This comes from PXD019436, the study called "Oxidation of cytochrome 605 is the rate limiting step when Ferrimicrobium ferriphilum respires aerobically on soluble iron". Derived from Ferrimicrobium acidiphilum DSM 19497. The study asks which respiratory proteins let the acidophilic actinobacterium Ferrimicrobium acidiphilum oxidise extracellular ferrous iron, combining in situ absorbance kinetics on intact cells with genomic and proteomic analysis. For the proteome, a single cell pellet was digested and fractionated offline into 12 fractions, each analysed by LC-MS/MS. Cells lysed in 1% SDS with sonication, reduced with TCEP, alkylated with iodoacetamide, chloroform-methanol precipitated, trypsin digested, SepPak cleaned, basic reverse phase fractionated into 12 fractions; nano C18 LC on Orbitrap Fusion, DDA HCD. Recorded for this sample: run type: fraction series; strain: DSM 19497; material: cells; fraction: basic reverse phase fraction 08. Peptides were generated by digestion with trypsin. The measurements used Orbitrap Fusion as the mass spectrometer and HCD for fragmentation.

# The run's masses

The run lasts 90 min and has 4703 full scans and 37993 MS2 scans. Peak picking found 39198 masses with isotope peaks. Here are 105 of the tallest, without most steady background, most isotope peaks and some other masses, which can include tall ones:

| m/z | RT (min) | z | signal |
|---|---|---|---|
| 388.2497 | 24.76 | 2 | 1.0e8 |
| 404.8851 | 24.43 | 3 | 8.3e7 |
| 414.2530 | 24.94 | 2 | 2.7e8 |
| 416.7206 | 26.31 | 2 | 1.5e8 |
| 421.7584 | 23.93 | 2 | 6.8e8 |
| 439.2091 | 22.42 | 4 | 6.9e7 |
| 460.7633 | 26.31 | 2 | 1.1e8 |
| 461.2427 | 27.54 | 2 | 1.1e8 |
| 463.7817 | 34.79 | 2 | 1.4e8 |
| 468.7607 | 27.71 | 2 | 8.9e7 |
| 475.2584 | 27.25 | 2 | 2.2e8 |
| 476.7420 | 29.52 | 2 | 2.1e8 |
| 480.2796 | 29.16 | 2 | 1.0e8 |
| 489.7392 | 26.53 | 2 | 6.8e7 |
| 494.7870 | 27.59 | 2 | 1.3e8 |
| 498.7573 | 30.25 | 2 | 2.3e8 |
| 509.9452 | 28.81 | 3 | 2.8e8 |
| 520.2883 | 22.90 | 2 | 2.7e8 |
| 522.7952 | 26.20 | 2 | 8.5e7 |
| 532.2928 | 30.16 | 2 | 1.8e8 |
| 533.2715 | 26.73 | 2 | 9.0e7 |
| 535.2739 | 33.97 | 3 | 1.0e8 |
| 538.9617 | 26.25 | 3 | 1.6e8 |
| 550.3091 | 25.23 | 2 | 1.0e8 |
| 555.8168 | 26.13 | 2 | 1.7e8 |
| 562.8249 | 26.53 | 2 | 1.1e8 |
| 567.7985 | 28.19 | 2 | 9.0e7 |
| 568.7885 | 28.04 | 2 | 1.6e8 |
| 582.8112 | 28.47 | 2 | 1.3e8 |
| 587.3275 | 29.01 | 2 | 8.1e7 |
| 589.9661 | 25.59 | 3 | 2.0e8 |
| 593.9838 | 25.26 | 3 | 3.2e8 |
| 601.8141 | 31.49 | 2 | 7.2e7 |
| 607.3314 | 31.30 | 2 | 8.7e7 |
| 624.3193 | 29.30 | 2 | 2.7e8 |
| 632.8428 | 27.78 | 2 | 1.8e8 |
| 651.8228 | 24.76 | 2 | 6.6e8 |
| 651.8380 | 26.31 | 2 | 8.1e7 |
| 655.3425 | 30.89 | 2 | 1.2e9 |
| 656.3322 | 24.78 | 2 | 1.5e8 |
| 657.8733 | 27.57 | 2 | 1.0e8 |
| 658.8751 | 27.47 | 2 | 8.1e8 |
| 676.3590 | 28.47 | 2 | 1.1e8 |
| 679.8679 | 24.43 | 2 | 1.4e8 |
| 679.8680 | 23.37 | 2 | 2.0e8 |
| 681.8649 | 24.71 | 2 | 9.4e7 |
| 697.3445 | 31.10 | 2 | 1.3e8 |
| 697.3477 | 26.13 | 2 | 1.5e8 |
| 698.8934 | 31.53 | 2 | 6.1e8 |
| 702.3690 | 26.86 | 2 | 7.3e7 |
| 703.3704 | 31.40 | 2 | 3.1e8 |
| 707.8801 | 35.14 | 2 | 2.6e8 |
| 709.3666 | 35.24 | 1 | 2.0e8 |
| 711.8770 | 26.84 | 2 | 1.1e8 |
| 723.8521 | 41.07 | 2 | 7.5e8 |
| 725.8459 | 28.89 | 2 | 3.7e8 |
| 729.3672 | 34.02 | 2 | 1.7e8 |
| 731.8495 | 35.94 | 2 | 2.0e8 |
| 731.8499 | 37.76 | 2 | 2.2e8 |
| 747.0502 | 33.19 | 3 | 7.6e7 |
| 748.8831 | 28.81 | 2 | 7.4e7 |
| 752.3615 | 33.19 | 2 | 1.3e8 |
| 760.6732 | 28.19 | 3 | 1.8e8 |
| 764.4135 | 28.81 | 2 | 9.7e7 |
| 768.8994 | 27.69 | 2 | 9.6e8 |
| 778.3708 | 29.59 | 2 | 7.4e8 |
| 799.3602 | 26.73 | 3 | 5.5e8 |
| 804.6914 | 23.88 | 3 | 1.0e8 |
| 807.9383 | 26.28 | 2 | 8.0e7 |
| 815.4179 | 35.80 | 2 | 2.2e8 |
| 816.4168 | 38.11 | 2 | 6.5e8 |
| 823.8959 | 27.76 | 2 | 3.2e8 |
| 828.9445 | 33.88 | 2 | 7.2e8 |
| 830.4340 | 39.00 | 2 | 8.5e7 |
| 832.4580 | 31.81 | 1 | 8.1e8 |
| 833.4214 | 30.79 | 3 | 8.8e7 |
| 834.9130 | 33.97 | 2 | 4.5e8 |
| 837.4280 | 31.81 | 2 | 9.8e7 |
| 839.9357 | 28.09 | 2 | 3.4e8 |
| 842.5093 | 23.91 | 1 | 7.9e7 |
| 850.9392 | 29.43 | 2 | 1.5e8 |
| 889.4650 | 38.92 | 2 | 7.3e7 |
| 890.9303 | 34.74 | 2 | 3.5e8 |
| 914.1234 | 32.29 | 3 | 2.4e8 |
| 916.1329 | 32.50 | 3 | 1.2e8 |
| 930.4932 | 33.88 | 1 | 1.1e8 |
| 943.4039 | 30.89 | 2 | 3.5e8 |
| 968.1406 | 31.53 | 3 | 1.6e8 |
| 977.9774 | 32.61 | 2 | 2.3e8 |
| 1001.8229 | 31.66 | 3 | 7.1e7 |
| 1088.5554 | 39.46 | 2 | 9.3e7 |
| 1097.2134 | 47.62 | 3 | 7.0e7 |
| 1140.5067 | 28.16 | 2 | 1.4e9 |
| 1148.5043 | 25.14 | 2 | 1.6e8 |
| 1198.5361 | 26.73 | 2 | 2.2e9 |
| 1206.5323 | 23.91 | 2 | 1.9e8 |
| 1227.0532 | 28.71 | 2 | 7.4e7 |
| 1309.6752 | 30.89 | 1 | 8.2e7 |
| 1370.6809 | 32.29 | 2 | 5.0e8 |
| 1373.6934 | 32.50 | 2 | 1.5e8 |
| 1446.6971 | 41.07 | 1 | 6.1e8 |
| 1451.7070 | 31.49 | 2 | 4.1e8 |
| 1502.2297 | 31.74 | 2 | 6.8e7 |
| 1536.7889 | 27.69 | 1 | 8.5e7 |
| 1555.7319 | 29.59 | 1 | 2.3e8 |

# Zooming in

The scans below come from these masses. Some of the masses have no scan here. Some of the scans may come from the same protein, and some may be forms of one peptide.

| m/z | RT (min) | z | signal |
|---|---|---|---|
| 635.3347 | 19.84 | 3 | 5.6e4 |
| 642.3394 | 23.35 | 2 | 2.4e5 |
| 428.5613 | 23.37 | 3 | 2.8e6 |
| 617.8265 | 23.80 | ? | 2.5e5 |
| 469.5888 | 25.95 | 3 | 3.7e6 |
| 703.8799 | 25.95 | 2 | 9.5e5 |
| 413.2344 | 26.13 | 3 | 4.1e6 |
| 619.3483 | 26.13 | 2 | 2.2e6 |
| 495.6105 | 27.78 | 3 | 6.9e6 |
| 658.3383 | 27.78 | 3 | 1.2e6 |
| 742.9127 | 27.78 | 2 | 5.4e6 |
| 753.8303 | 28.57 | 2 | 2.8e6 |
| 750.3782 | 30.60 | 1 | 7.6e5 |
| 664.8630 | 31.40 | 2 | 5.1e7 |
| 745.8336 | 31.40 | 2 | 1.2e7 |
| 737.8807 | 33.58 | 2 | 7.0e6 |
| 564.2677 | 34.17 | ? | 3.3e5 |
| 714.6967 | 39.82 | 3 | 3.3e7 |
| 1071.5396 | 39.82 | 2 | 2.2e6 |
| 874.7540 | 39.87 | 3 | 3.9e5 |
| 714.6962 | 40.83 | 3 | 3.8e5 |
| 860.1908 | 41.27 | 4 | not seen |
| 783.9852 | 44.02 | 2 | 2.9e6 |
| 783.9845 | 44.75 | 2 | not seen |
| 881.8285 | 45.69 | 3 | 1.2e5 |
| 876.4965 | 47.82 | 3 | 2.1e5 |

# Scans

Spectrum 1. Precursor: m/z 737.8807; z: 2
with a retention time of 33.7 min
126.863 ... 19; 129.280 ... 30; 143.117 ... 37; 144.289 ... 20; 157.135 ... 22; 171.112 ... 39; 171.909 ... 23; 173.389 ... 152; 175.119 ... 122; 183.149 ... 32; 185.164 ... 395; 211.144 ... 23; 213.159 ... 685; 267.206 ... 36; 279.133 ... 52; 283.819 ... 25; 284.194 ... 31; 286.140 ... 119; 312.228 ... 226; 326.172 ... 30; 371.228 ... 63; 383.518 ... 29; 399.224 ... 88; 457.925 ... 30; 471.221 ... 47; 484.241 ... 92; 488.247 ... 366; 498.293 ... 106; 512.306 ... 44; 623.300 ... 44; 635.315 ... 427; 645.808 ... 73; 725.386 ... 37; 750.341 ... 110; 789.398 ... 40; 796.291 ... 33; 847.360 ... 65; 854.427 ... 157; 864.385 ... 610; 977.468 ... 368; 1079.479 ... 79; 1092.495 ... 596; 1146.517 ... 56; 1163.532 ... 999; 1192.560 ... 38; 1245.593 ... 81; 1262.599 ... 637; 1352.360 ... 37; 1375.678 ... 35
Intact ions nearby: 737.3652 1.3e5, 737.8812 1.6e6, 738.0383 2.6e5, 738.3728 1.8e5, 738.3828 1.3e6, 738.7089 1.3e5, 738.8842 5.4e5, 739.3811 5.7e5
Explained peaks: 1163.532 y10, 213.159 b2, 1262.599 y11, 864.385 y7, 1092.495 y9, 635.315 y5, 185.164 a2, 977.468 y8, 488.247 y4, 312.228 b3, 175.119 y1, 286.140 int VAD, 750.341 y6, 498.293 b5, 399.224 int LVAD, 847.360 y7-NH3, 471.221 y4-NH3, 171.112 int VA, 143.117 int VA-CO, 1375.678 y12, 284.194 int LVA
Likeliest peptide: VLVADINDFPTDR
P(correct): 99%
Apparently also in the isolation window: SKELTTEIDNNIEQISSYK/3 at m/z 738.04, with 484.241 y4, 725.386 y6, 789.398 b7, 854.427 y7, 1245.593 b11

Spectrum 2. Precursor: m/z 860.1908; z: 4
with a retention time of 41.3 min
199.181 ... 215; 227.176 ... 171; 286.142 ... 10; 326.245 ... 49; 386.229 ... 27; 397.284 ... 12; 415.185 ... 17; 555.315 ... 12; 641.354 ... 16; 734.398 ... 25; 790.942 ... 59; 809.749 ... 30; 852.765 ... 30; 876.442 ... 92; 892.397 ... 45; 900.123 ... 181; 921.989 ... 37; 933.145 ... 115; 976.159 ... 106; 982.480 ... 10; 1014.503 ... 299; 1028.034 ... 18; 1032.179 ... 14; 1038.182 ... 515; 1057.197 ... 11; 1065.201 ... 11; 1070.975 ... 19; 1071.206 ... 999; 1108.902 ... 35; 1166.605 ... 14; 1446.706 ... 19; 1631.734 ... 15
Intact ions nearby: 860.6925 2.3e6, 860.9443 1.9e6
Explained peaks: 1071.206 y28+++, 1038.182 y27+++, 1014.503 y26+++, 199.181 a2, 900.123 y23+++, 227.176 b2, 933.145 y24+++, 976.159 y25+++, 876.442 y22+++, 790.942 y13++, 326.245 b3, 921.989 y15++, 1108.902 y29+++, 809.749 y20+++, 852.765 y21+++, 386.229 y6++, 734.398 y12++, 1028.034 y17++, 415.185 int VADE, 641.354 b6, 397.284 b4, 286.142 int VAD
Likeliest peptide: LIVADEVAAEERSPDFDLPIEELDLTERPR
P(correct): 99%

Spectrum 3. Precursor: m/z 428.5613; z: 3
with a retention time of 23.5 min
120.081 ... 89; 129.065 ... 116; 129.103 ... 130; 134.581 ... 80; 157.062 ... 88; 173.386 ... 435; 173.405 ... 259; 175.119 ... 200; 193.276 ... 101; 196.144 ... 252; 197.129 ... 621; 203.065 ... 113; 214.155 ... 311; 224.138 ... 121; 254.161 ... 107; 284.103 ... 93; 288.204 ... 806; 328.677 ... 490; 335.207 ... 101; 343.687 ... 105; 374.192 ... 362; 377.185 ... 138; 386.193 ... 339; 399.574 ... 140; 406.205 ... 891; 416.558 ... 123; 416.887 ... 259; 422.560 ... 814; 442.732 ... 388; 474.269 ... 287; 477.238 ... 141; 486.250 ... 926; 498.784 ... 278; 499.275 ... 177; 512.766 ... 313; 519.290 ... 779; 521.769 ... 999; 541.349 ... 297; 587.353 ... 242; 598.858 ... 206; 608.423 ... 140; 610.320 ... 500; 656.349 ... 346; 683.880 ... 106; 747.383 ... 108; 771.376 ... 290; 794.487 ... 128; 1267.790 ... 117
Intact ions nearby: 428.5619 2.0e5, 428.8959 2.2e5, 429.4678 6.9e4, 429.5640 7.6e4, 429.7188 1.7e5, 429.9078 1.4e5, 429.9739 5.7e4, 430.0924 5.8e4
Explained peaks: 521.769 y10++, 486.250 y9++, 406.205 y4, 422.560 precursor-H2O+++, 519.290 y5, 610.320 b6-H2O, 328.677 y6++, 442.732 y8++, 374.192 b7-H2O++, 656.349 y6, 386.193 y7++, 512.766 y10-H2O++, 214.155 a2, 771.376 y7, 175.119 y1, 377.185 y7-H2O++, 224.138 b2-H2O, 747.383 b7-H2O
Likeliest peptide: QIASLDHLSSGR
P(correct): 99%

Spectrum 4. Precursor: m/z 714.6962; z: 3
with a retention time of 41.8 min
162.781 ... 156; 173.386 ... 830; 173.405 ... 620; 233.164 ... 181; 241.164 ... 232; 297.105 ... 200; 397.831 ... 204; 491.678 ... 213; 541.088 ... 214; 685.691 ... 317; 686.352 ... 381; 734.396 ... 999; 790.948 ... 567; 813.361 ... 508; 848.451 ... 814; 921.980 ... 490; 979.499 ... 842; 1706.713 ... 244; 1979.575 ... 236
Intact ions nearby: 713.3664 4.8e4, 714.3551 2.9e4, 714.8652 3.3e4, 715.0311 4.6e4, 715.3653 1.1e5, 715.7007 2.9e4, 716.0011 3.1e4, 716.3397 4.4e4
Explained peaks: 734.396 y12++, 979.499 y16++, 848.451 y14++, 921.980 y15++, 685.691 y17+++
Likeliest peptide: SPDFDLPIEELDLTERPR
P(correct): 90%

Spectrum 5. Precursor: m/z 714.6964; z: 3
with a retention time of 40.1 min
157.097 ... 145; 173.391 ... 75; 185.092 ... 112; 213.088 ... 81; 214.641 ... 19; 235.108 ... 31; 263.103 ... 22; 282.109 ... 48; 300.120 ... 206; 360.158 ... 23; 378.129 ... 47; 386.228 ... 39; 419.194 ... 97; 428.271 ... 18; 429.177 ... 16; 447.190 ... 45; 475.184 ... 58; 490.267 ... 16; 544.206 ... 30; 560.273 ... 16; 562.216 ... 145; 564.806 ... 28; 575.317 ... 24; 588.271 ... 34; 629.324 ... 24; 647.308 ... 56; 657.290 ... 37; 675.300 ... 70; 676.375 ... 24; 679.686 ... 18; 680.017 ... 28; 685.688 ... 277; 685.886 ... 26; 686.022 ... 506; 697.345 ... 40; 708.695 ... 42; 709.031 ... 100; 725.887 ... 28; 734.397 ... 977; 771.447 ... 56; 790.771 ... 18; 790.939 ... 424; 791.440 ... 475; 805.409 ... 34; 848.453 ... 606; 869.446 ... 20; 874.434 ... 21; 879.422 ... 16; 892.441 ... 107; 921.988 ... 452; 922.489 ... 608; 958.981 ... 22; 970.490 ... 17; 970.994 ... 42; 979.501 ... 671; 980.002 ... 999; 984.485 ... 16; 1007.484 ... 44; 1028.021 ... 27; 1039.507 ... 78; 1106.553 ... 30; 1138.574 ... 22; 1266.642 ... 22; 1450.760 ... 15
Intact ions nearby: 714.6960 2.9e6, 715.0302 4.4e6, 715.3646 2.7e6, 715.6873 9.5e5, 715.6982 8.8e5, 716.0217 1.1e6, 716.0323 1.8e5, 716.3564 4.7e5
The same precursor as scan 4, but 2 min earlier. The peaks in common include scan 4's y12++, y14++, y15++, y16++ and y17+++.
Explained peaks: 980.002 y16++ M+1, 734.397 y12++, 979.501 y16++, 922.489 y15++ M+1, 848.453 y14++, 686.022 y17+++ M+1, 791.440 y13++ M+1, 921.988 y15++, 790.939 y13++, 685.688 y17+++, 300.120 b3, 157.097 a2, 562.216 b5, 185.092 b2, 709.031 precursor-H2O+++ M+1, 419.194 a4, 213.088 int PD, 675.300 b6, 475.184 int PDFD, 647.308 a6, 771.447 y6, 282.109 b3-H2O, 378.129 int DFD, 447.190 b4, 970.994 y16-NH3++, 708.695 precursor-H2O+++, 697.345 int PIEELD, 386.228 y6++, 657.290 b6-H2O, 588.271 int PDFDL, 235.108 int DF-CO, 544.206 b5-H2O, 564.806 y9++, 725.887 y12-NH3++, 1028.021 y17++, 629.324 y10++, 360.158 int PDF, 263.103 int DF, 869.446 y7-NH3, 214.641 y3++, 428.271 y3, 970.490 y16-H2O++, 984.485 b17++, 429.177 b4-H2O, 1450.760 y12-NH3
Likeliest peptide: SPDFDLPIEELDLTERPR
P(correct): 99%

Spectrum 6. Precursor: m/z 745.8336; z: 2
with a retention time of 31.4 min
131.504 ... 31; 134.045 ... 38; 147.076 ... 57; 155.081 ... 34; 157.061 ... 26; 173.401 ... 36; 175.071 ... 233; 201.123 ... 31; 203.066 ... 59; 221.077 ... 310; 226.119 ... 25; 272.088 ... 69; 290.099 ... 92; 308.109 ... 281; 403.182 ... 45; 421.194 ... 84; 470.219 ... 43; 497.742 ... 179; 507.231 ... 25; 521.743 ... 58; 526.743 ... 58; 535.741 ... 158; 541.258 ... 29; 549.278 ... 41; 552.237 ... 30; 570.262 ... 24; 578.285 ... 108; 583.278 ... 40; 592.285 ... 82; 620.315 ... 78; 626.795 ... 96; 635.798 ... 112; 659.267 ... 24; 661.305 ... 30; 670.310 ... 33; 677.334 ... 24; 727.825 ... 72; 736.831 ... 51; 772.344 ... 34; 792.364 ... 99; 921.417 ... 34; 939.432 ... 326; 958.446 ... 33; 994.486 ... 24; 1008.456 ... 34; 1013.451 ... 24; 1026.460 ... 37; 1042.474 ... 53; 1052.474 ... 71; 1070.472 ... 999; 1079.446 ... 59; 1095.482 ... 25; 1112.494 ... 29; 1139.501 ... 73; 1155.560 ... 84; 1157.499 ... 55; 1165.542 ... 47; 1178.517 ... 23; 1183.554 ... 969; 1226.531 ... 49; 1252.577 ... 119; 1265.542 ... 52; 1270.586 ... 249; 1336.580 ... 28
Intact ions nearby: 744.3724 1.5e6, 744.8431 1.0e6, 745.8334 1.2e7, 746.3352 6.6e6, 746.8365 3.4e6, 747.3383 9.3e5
Explained peaks: 1070.472 b11, 1183.554 b12, 939.432 b10, 221.077 y2, 308.109 y3, 1270.586 b13, 175.071 int SS, 535.741 b11++, 1252.577 b13-H2O, 635.798 b13++, 792.364 b9, 626.795 b13-H2O++, 290.099 y3-H2O, 421.194 y4, 1155.560 a12, 592.285 b12++, 620.315 b7, 1079.446 y10, 203.066 y2-H2O, 147.076 int SS-CO, 1042.474 a11, 1265.542 y12, 736.831 precursor-H2O++, 1165.542 b12-H2O, 403.182 y4-H2O, 470.219 b10++, 549.278 b6, 583.278 b12-H2O++, 134.045 y1, 155.081 b2, 921.417 b10-H2O, 670.310 b14-H2O++, 201.123 int LS, 552.237 y5, 1336.580 y13, 157.061 int SS-H2O, 226.119 b3, 507.231 int DFML, 677.334 b8, 1178.517 y11
Likeliest peptide: GPASVHAGDFMLSSD
P(correct): 99%

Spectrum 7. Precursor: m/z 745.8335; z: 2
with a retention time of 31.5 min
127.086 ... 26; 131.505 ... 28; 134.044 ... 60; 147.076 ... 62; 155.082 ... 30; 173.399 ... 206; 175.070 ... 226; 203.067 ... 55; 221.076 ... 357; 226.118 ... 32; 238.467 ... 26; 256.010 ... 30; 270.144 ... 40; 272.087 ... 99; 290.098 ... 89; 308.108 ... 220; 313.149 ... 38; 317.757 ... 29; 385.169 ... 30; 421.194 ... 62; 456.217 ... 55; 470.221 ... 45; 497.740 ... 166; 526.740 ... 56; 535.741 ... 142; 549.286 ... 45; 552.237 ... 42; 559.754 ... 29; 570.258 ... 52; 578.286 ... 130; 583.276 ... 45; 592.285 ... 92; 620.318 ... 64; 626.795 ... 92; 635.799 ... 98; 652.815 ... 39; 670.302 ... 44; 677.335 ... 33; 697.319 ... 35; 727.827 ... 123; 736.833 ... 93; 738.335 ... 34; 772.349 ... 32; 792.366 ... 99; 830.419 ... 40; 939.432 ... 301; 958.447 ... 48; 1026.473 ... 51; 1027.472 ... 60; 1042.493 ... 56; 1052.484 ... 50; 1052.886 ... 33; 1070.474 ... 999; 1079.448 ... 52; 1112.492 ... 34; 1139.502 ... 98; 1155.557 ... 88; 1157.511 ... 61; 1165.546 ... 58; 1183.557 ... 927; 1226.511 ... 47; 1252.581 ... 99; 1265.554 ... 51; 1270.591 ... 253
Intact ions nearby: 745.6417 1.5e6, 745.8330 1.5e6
The same precursor as scan 6 and at about the same time. Shared peaks include that scan's b13++, y1, y2, y3, y4, y5, y10 and y12.
Explained peaks: 1070.474 b11, 1183.557 b12, 221.076 y2, 939.432 b10, 1270.591 b13, 175.070 int SS, 308.108 y3, 535.741 b11++, 792.366 b9, 1252.581 b13-H2O, 635.799 b13++, 736.833 precursor-H2O++, 592.285 b12++, 626.795 b13-H2O++, 290.098 y3-H2O, 1155.557 a12, 620.318 b7, 421.194 y4, 147.076 int SS-CO, 134.044 y1, 1165.546 b12-H2O, 526.740 b11-H2O++, 203.067 y2-H2O, 1079.448 y10, 1265.554 y12, 583.276 b12-H2O++, 470.221 b10++, 549.286 b6, 670.302 b14-H2O++, 552.237 y5, 313.149 b4, 677.335 b8, 226.118 b3, 155.082 b2, 127.086 a2
Likeliest peptide: GPASVHAGDFMLSSD
P(correct): 99%

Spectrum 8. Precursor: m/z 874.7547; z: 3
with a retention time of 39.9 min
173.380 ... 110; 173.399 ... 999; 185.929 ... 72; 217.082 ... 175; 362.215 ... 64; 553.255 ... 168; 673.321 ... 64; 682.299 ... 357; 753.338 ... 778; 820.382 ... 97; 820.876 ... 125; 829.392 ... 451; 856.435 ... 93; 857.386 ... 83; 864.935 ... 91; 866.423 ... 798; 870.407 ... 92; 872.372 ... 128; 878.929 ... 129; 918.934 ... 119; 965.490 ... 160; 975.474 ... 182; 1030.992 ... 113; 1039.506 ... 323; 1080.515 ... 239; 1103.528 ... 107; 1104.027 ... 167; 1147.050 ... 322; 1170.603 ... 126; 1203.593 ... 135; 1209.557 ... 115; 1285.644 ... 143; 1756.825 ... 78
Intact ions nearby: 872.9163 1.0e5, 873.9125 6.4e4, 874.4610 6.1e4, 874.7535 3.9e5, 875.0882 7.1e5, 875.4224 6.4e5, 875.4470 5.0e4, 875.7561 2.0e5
Explained peaks: 866.423 y7, 753.338 y6, 829.392 b14++, 682.299 y5, 1039.506 y17++, 1147.050 y19++, 1080.515 y9, 975.474 y16++, 217.082 b2, 553.255 y4, 1104.027 y18++ M+1, 965.490 y8, 1285.644 b11, 1203.593 y20++, 878.929 b15++, 1170.603 b10, 820.876 b14-NH3++, 918.934 y15++, 1209.557 y10, 1030.992 y17-NH3++, 1103.528 y18++, 820.382 b14-H2O++, 870.407 b15-NH3++, 1756.825 b15, 673.321 b6
Likeliest peptide: SELSQQIDRLDQEDVLAEFC(cam)AR
P(correct): 99%

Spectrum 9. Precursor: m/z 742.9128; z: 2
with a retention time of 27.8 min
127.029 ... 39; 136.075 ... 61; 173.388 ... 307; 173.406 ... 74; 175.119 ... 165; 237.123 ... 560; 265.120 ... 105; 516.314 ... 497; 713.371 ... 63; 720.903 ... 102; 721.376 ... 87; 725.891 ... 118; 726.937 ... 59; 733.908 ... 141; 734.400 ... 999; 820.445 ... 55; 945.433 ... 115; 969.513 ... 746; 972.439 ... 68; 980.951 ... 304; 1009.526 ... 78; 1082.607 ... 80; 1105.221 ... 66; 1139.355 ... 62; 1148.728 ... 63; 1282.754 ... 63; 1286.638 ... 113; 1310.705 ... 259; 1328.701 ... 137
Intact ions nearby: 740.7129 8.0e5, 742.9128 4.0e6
Explained peaks: 734.400 precursor-NH3++, 969.513 b9, 516.314 y4, 1310.705 b12, 175.119 y1, 733.908 precursor-H2O++
Likeliest peptide: RAQINTIGDLVER
P(correct): 90%

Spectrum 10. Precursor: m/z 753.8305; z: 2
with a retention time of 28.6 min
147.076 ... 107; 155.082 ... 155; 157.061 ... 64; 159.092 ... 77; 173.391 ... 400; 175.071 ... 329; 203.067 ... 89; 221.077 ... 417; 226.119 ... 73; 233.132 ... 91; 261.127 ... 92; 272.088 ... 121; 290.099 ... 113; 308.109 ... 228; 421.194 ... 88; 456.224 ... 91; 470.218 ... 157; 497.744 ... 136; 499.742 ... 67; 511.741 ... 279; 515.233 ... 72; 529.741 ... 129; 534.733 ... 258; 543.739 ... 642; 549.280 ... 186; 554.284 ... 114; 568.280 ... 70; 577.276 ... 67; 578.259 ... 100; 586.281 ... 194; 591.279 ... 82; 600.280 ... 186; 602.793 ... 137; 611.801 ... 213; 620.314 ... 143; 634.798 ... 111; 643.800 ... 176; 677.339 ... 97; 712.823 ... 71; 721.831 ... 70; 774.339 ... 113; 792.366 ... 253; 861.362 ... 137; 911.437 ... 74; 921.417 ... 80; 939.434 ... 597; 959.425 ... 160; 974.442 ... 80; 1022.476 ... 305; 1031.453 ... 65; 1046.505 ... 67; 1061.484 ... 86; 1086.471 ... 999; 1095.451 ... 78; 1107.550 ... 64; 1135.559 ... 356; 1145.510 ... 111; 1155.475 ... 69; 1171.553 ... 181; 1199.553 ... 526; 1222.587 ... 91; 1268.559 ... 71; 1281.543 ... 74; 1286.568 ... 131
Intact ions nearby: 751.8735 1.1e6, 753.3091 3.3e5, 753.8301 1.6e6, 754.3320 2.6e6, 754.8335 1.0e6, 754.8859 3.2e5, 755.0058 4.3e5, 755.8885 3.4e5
Compared with scan 6, this peptide measures about 15.99 Da heavier. The peaks in common include that scan's b7, b8, b9, b10, b10++, y2, y3 and y4. Moved by the same mass, divided by the ion's charge: scan 6's b11 to 1086.471, b11++ to 543.739, b12 to 1199.553, b12++ to 600.280, b13++ to 643.800.
Explained peaks: 1086.471 b11, 543.739 b11++, 939.434 b10, 1199.553 b12, 221.077 y2, 1135.559 b12-CH4SO, 175.071 int SS, 1022.476 b11-CH4SO, 534.733 b11-H2O++, 792.366 b9, 308.109 y3, 600.280 b12++, 549.280 b6, 1171.553 a12, 643.800 b13++, 470.218 b10++, 155.082 b2, 620.314 b7, 290.099 y3-H2O, 147.076 int SS-CO, 677.339 b8, 261.127 int M(ox)L, 233.132 int M(ox)L-CO, 1222.587 b13-CH4SO, 203.067 y2-H2O, 421.194 y4, 591.279 b12-H2O++, 921.417 b10-H2O, 1095.451 y10, 911.437 a10, 1281.543 y12, 226.119 b3, 721.831 precursor-CH4SO++, 157.061 int SS-H2O
Likeliest peptide: GPASVHAGDFM(ox)LSSD
P(correct): 99%

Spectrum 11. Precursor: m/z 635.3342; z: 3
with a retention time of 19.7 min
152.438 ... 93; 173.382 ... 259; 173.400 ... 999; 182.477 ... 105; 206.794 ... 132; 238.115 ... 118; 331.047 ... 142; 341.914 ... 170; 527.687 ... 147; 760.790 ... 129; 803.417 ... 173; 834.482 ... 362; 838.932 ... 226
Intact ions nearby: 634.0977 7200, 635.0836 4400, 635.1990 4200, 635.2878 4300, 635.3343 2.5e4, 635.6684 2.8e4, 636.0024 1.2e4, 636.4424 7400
Explained peaks: 834.482 y7, 838.932 y17++, 803.417 y16++
Likeliest peptide: INAGGSTANNGIPPKTTYK
P(correct): 60%

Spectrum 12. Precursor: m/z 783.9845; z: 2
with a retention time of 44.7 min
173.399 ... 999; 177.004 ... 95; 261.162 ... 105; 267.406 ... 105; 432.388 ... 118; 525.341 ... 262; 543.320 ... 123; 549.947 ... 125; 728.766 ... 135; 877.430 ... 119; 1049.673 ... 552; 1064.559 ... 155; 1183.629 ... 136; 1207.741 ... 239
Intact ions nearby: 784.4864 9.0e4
Explained peaks: 1049.673 y10, 525.341 y10++, 1207.741 y12, 261.162 b2
Likeliest peptide: FLVGTPPVLQLAALK
P(correct): 60%

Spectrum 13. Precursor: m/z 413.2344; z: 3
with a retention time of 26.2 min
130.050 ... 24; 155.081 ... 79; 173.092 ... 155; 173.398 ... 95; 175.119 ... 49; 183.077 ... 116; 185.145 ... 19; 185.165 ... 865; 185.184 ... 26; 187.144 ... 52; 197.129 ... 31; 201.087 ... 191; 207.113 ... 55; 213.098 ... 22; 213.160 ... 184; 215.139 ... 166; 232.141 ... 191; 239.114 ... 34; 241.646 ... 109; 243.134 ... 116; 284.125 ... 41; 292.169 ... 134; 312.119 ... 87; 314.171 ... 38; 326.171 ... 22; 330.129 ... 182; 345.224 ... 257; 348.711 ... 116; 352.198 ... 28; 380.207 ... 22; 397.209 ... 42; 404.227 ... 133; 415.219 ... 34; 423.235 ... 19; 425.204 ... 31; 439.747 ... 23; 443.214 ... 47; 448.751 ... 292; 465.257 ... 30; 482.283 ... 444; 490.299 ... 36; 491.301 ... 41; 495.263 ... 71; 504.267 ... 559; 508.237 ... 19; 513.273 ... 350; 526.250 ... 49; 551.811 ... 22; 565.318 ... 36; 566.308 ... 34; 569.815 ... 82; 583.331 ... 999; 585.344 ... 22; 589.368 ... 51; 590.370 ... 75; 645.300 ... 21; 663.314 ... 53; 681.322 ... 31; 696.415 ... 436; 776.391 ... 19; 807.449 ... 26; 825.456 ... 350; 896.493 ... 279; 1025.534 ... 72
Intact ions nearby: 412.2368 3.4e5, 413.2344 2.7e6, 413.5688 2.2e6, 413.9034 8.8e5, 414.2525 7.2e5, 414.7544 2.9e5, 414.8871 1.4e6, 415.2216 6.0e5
Explained peaks: 583.331 y5, 185.165 a2, 504.267 y9-H2O++, 482.283 y4, 696.415 y6, 513.273 y9++, 825.456 y7, 448.751 y8++, 896.493 y8, 345.224 y3, 232.141 y2, 201.087 int EA, 213.160 b2, 330.129 int EAE, 215.139 int IT, 173.092 int EA-CO, 292.169 y5++, 404.227 y7-H2O++, 183.077 int EA-H2O, 348.711 y6++, 243.134 int IE, 241.646 y4++, 312.119 int EAE-H2O, 569.815 y10++, 1025.534 y9, 187.144 int IT-CO, 175.119 y1, 443.214 int IEAE, 314.171 int IEA, 565.318 y5-H2O, 415.219 int AEIT, 239.114 int TH, 566.308 y5-NH3, 197.129 int IT-H2O, 465.257 y4-NH3, 352.198 int ITH, 807.449 y7-H2O, 439.747 y8-H2O++
Likeliest peptide: VIEAEITHLGR
P(correct): 99%

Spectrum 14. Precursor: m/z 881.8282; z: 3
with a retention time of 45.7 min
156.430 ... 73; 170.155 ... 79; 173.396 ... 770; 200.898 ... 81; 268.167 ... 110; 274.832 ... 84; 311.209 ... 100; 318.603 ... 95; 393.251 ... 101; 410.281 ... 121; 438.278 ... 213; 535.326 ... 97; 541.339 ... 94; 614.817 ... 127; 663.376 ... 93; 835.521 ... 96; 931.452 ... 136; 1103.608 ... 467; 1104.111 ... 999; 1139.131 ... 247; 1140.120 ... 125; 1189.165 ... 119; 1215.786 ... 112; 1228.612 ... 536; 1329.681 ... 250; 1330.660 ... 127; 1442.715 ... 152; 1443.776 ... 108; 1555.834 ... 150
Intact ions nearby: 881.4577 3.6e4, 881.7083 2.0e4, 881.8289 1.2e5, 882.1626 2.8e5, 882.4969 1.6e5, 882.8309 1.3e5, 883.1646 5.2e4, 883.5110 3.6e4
Explained peaks: 1104.111 y19++ M+1, 1228.612 y10, 1103.608 y19++, 1329.681 y11, 1139.131 y20++, 438.278 b5, 1555.834 y13, 931.452 y7, 614.817 y10++, 410.281 a5, 268.167 b3, 535.326 b6, 663.376 b7
Likeliest peptide: GPIVAPQLQAIILTPLSPHM(ox)LFDR
P(correct): 90%

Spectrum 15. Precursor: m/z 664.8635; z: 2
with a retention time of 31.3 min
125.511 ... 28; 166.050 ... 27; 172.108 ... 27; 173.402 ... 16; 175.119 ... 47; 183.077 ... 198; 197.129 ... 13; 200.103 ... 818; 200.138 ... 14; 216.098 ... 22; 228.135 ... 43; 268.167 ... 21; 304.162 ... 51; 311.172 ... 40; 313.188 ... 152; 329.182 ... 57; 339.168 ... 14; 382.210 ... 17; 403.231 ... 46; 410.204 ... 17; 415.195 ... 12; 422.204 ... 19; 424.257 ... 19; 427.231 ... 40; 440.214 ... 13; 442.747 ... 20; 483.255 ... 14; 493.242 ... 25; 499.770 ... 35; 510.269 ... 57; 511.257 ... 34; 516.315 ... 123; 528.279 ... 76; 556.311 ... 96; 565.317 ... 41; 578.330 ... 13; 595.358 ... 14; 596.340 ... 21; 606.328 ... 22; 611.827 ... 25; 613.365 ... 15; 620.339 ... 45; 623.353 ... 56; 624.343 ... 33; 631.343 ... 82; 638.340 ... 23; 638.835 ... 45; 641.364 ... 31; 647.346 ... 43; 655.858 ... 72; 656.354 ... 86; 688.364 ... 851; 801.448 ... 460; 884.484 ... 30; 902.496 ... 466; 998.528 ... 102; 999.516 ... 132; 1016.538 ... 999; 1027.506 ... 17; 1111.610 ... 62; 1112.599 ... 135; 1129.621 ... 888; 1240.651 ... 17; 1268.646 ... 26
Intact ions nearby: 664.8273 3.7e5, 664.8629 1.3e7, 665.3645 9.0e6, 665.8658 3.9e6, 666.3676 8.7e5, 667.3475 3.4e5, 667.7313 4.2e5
Explained peaks: 1016.538 y9, 1129.621 y10, 688.364 y6, 200.103 b2, 902.496 y8, 801.448 y7, 183.077 b2-NH3, 313.188 b3, 1112.599 y10-NH3, 999.516 y9-NH3, 516.315 y4, 998.528 y9-H2O, 556.311 y10-H2O++, 656.354 precursor-NH3++, 631.343 y5, 528.279 b5, 655.858 precursor-H2O++, 1111.610 y10-H2O, 510.269 b5-H2O, 329.182 int INT, 623.353 b6-H2O, 304.162 y2, 175.119 y1, 403.231 y3, 620.339 y11-H2O++, 228.135 int IN, 565.317 y10++, 427.231 b4, 311.172 int INT-H2O, 499.770 y9-H2O++, 511.257 b5-NH3, 624.343 b6-NH3, 641.364 b6, 884.484 y8-H2O, 172.108 a2, 216.098 int NT, 442.747 y8-H2O++, 410.204 b4-NH3, 1240.651 y11-NH3, 613.365 a6, 200.138 int IN-CO
Likeliest peptide: AQINTIGDLVER
P(correct): 99%

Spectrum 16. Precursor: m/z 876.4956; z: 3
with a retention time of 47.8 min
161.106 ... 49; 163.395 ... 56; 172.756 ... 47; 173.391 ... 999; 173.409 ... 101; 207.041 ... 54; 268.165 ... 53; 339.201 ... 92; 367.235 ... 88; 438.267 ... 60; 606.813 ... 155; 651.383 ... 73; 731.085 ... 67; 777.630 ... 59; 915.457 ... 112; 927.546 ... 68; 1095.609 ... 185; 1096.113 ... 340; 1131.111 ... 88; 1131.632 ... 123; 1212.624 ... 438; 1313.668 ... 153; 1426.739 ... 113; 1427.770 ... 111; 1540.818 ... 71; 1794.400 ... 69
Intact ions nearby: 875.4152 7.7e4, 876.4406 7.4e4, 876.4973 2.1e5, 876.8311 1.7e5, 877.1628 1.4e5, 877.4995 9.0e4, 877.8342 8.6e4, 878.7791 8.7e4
Compared with scan 14, this peptide measures about 16.00 Da lighter. Recurring here: that scan's b3 and b5. Shifted by that mass, divided by the ion's charge: that scan's y7 to 915.457, y10 to 1212.624, y10++ to 606.813, y11 to 1313.668, y19++ to 1095.609.
Explained peaks: 1212.624 y10, 1096.113 y19++ M+1, 1095.609 y19++, 606.813 y10++, 1313.668 y11, 1426.739 y12, 915.457 y7, 339.201 int PQL, 1131.111 y20++, 367.235 b4, 651.383 int PQLQAI, 438.267 b5, 268.165 b3
Likeliest peptide: GPIVAPQLQAIILTPLSPHMLFDR
P(correct): 90%

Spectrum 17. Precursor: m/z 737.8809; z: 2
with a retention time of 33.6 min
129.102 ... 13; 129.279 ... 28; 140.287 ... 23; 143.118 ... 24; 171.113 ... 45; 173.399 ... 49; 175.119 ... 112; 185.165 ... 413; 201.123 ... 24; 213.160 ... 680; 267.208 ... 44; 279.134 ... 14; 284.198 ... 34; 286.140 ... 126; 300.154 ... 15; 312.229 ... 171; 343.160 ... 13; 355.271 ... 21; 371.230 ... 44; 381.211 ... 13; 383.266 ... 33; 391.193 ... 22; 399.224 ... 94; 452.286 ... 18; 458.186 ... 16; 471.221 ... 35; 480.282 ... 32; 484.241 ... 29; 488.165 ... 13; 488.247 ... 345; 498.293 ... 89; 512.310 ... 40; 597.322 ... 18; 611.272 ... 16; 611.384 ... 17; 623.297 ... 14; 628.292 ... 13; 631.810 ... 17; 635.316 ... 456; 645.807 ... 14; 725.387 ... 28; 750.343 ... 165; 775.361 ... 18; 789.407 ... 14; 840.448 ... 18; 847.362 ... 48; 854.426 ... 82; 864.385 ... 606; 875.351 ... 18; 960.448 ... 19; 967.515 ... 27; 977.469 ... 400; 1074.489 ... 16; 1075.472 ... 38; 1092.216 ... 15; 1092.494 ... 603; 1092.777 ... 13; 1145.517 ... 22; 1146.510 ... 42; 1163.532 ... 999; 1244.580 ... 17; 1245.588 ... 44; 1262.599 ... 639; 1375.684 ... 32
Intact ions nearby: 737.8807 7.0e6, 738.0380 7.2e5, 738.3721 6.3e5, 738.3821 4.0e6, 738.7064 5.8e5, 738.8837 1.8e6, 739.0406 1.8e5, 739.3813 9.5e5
Same precursor as scan 1 and at about the same time. The peaks in common include scan 1's y5, y6, y7, y8, y9, y10, y11 and y12.
Explained peaks: 1163.532 y10, 213.160 b2, 1262.599 y11, 864.385 y7, 1092.494 y9, 635.316 y5, 185.165 a2, 977.469 y8, 488.247 y4, 312.229 b3, 750.343 y6, 286.140 int VAD, 175.119 y1, 399.224 int LVAD, 498.293 b5, 847.362 y7-NH3, 171.113 int VA, 1146.510 y10-NH3, 1075.472 y9-NH3, 471.221 y4-NH3, 284.198 int LVA, 383.266 b4, 1375.684 y12, 480.282 b5-H2O, 143.118 int VA-CO, 1145.517 y10-H2O, 391.193 y3, 355.271 a4, 960.448 y8-NH3, 840.448 b8, 631.810 y11++, 1074.489 y9-H2O, 458.186 int DIND, 300.154 int ADI, 623.297 y11-NH3++, 343.160 int DIN
Likeliest peptide: VLVADINDFPTDR
P(correct): 99%
Apparently also in the isolation window: SKELTTEIDNNIEQISSYK/3 at m/z 738.04, with 484.241 y4, 597.322 y5, 725.387 y6, 854.426 y7, 967.515 y8

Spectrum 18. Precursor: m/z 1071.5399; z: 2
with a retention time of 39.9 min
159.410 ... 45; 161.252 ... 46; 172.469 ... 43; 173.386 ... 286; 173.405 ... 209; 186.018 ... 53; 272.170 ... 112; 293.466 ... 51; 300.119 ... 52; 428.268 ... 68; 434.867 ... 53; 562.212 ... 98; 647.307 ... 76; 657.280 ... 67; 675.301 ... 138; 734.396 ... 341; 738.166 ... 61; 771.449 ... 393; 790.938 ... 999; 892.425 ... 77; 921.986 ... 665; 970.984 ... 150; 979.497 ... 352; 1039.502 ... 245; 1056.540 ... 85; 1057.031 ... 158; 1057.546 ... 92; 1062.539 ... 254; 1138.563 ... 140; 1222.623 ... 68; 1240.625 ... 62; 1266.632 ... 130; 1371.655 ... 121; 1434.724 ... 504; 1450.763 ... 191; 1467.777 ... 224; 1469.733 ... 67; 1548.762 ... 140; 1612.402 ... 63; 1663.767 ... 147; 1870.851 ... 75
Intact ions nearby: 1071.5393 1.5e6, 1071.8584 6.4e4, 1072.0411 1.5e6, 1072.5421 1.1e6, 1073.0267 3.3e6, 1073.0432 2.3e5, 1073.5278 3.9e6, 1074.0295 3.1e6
Same neutral mass as scan 4, at another charge, but 2 min earlier. The peaks in common include that scan's y12++, y15++ and y16++.
Explained peaks: 790.938 y13++, 921.986 y15++, 771.449 y6, 979.497 y16++, 734.396 y12++, 1062.539 precursor-H2O++, 1467.777 y12, 1450.763 y12-NH3, 970.984 y16-NH3++, 675.301 b6, 272.170 y2, 562.212 b5, 647.307 a6, 428.268 y3, 1240.625 y10-NH3, 300.119 b3
Likeliest peptide: SPDFDLPIEELDLTERPR
P(correct): 90%

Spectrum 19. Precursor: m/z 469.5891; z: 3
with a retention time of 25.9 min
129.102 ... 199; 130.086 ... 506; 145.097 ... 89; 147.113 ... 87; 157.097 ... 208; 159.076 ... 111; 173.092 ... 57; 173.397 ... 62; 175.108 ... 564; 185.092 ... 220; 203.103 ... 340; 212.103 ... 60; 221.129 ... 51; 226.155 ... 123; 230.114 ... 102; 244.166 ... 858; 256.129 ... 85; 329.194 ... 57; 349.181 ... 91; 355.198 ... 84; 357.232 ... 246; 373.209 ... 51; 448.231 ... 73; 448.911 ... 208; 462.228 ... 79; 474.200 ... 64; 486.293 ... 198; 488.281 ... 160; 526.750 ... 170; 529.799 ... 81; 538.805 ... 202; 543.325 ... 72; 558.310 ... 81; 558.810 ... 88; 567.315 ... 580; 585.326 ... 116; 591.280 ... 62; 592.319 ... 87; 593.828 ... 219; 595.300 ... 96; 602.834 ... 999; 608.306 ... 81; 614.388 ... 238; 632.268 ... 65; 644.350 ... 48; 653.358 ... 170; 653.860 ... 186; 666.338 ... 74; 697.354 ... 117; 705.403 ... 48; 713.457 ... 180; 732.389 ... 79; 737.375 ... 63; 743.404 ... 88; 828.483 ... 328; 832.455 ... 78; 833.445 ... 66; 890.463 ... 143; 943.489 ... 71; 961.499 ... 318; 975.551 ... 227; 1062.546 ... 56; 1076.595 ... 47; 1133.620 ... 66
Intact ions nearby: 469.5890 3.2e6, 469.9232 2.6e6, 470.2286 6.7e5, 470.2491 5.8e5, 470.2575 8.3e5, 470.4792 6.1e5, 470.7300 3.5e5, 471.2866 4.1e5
Explained peaks: 602.834 y11++, 244.166 y2, 567.315 y10++, 175.108 a2, 130.086 y1-NH3, 203.103 b2, 828.483 y7, 357.232 y6++, 614.388 y5, 975.551 y8, 185.092 b2-H2O, 593.828 y11-H2O++, 538.805 y9++, 129.102 y1-H2O, 486.293 y4, 653.860 y12++ M+1, 713.457 y6, 653.358 y12++, 488.281 y8++, 226.155 y2-H2O, 159.076 int GT, 230.114 int TAG, 145.097 int TA-CO, 558.810 y10-H2O++ M+1, 147.113 y1, 256.129 b3-H2O, 355.198 y3-H2O, 558.310 y10-H2O++, 529.799 y9-H2O++, 1133.620 y10, 212.103 int TAG-H2O, 173.092 int TA, 373.209 y3, 644.350 y12-H2O++, 1076.595 y9
Likeliest peptide: TTAGTFDVKLEPK
P(correct): 99%

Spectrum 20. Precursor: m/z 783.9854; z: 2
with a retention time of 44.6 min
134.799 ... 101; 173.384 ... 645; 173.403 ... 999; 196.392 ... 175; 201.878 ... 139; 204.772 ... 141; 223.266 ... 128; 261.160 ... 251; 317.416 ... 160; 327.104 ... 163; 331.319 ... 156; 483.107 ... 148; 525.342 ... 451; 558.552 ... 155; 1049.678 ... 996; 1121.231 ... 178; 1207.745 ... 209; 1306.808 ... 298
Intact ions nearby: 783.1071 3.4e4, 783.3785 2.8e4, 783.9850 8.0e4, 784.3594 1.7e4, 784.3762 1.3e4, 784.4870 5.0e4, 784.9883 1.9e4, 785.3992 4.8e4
Explained peaks: 1049.678 y10, 525.342 y10++, 1306.808 y13, 261.160 b2, 1207.745 y12
Likeliest peptide: FLVGTPPVLQLAALK
P(correct): 60%

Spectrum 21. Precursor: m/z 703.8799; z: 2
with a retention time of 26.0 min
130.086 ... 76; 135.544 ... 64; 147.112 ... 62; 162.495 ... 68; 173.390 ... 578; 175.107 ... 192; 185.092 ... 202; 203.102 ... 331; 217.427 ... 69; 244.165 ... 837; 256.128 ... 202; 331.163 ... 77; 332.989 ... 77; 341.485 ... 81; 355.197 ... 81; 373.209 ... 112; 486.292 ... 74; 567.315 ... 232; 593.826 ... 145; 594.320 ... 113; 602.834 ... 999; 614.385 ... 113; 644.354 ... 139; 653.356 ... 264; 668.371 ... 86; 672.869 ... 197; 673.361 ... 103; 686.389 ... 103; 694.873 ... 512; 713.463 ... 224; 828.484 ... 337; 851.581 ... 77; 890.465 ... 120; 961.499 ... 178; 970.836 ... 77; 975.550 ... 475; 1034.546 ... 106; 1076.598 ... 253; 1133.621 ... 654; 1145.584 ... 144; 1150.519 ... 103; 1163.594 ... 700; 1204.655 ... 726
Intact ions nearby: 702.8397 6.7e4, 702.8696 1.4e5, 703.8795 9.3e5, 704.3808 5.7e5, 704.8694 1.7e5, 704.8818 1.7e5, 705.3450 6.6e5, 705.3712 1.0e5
Same neutral mass as scan 19, in a different charge state and at about the same time. Recurring here: that scan's y6, y7, y8, y9, y10, y10++, y11++ and y12++.
Explained peaks: 602.834 y11++, 244.165 y2, 1204.655 y11, 1163.594 b11, 1133.621 y10, 694.873 precursor-H2O++, 975.550 y8, 828.484 y7, 203.102 b2, 653.356 y12++, 1076.598 y9, 567.315 y10++, 713.463 y6, 185.092 b2-H2O, 256.128 b3-H2O, 175.107 a2, 593.826 y11-H2O++, 1145.584 b11-H2O, 644.354 y12-H2O++, 614.385 y5, 594.320 y11-NH3++, 373.209 y3, 1034.546 b10, 355.197 y3-H2O, 331.163 b4, 130.086 y1-NH3, 486.292 y4, 147.112 y1
Likeliest peptide: TTAGTFDVKLEPK
P(correct): 99%

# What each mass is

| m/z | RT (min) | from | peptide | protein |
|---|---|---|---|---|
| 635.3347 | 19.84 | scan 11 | INAGGSTANNGIPPKTTYK (uncertain) | cypB, if the peptide is right |
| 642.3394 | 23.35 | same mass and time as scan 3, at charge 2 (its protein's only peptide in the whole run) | QIASLDHLSSGR | msuD (rests on one peptide) |
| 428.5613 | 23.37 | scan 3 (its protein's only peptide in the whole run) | QIASLDHLSSGR | msuD (rests on one peptide) |
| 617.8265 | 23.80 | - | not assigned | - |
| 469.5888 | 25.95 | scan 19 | TTAGTFDVKLEPK | cypB |
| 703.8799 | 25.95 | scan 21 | TTAGTFDVKLEPK | cypB |
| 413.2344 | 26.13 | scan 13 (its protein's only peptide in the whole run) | VIEAEITHLGR | ugtP (rests on one peptide) |
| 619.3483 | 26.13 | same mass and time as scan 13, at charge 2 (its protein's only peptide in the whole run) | VIEAEITHLGR | ugtP (rests on one peptide) |
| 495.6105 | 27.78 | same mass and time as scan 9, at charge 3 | RAQINTIGDLVER | rpoA |
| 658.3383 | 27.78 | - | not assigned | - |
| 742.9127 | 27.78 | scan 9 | RAQINTIGDLVER | rpoA |
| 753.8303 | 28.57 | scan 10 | GPASVHAGDFM(ox)LSSD | rpoA |
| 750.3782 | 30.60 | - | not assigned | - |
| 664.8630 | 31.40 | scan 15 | AQINTIGDLVER | rpoA |
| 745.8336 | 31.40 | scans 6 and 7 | GPASVHAGDFMLSSD | rpoA |
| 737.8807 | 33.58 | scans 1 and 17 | VLVADINDFPTDR | kynU |
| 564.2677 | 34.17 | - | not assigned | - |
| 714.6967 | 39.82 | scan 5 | SPDFDLPIEELDLTERPR | rpoA |
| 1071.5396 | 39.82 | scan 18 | SPDFDLPIEELDLTERPR | rpoA |
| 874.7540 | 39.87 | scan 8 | SELSQQIDRLDQEDVLAEFC(cam)AR | kynU |
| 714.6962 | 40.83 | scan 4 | SPDFDLPIEELDLTERPR | rpoA |
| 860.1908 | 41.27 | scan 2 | LIVADEVAAEERSPDFDLPIEELDLTERPR | rpoA |
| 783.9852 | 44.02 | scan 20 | FLVGTPPVLQLAALK (uncertain) | kynU, if the peptide is right |
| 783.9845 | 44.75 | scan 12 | FLVGTPPVLQLAALK (uncertain) | kynU, if the peptide is right |
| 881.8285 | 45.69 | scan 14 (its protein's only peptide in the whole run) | GPIVAPQLQAIILTPLSPHM(ox)LFDR | nadK (rests on one peptide) |
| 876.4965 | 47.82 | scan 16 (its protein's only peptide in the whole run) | GPIVAPQLQAIILTPLSPHMLFDR | nadK (rests on one peptide) |

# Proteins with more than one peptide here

- Scans 1, 8 and 17: 2 peptides of Kynureninase (kynU, A0A0D8FX77). These scans cover residues 2-23 and 118-130 of its 404 residues. Scans 12 and 20 may belong here too.
- Scans 2, 4, 5, 6, 7, 9, 10, 15 and 18: 5 peptides of DNA-directed RNA polymerase subunit alpha (rpoA, A0A0D8FWV2). These scans cover residues 102-116, 232-261 and 266-278 of its 312 residues.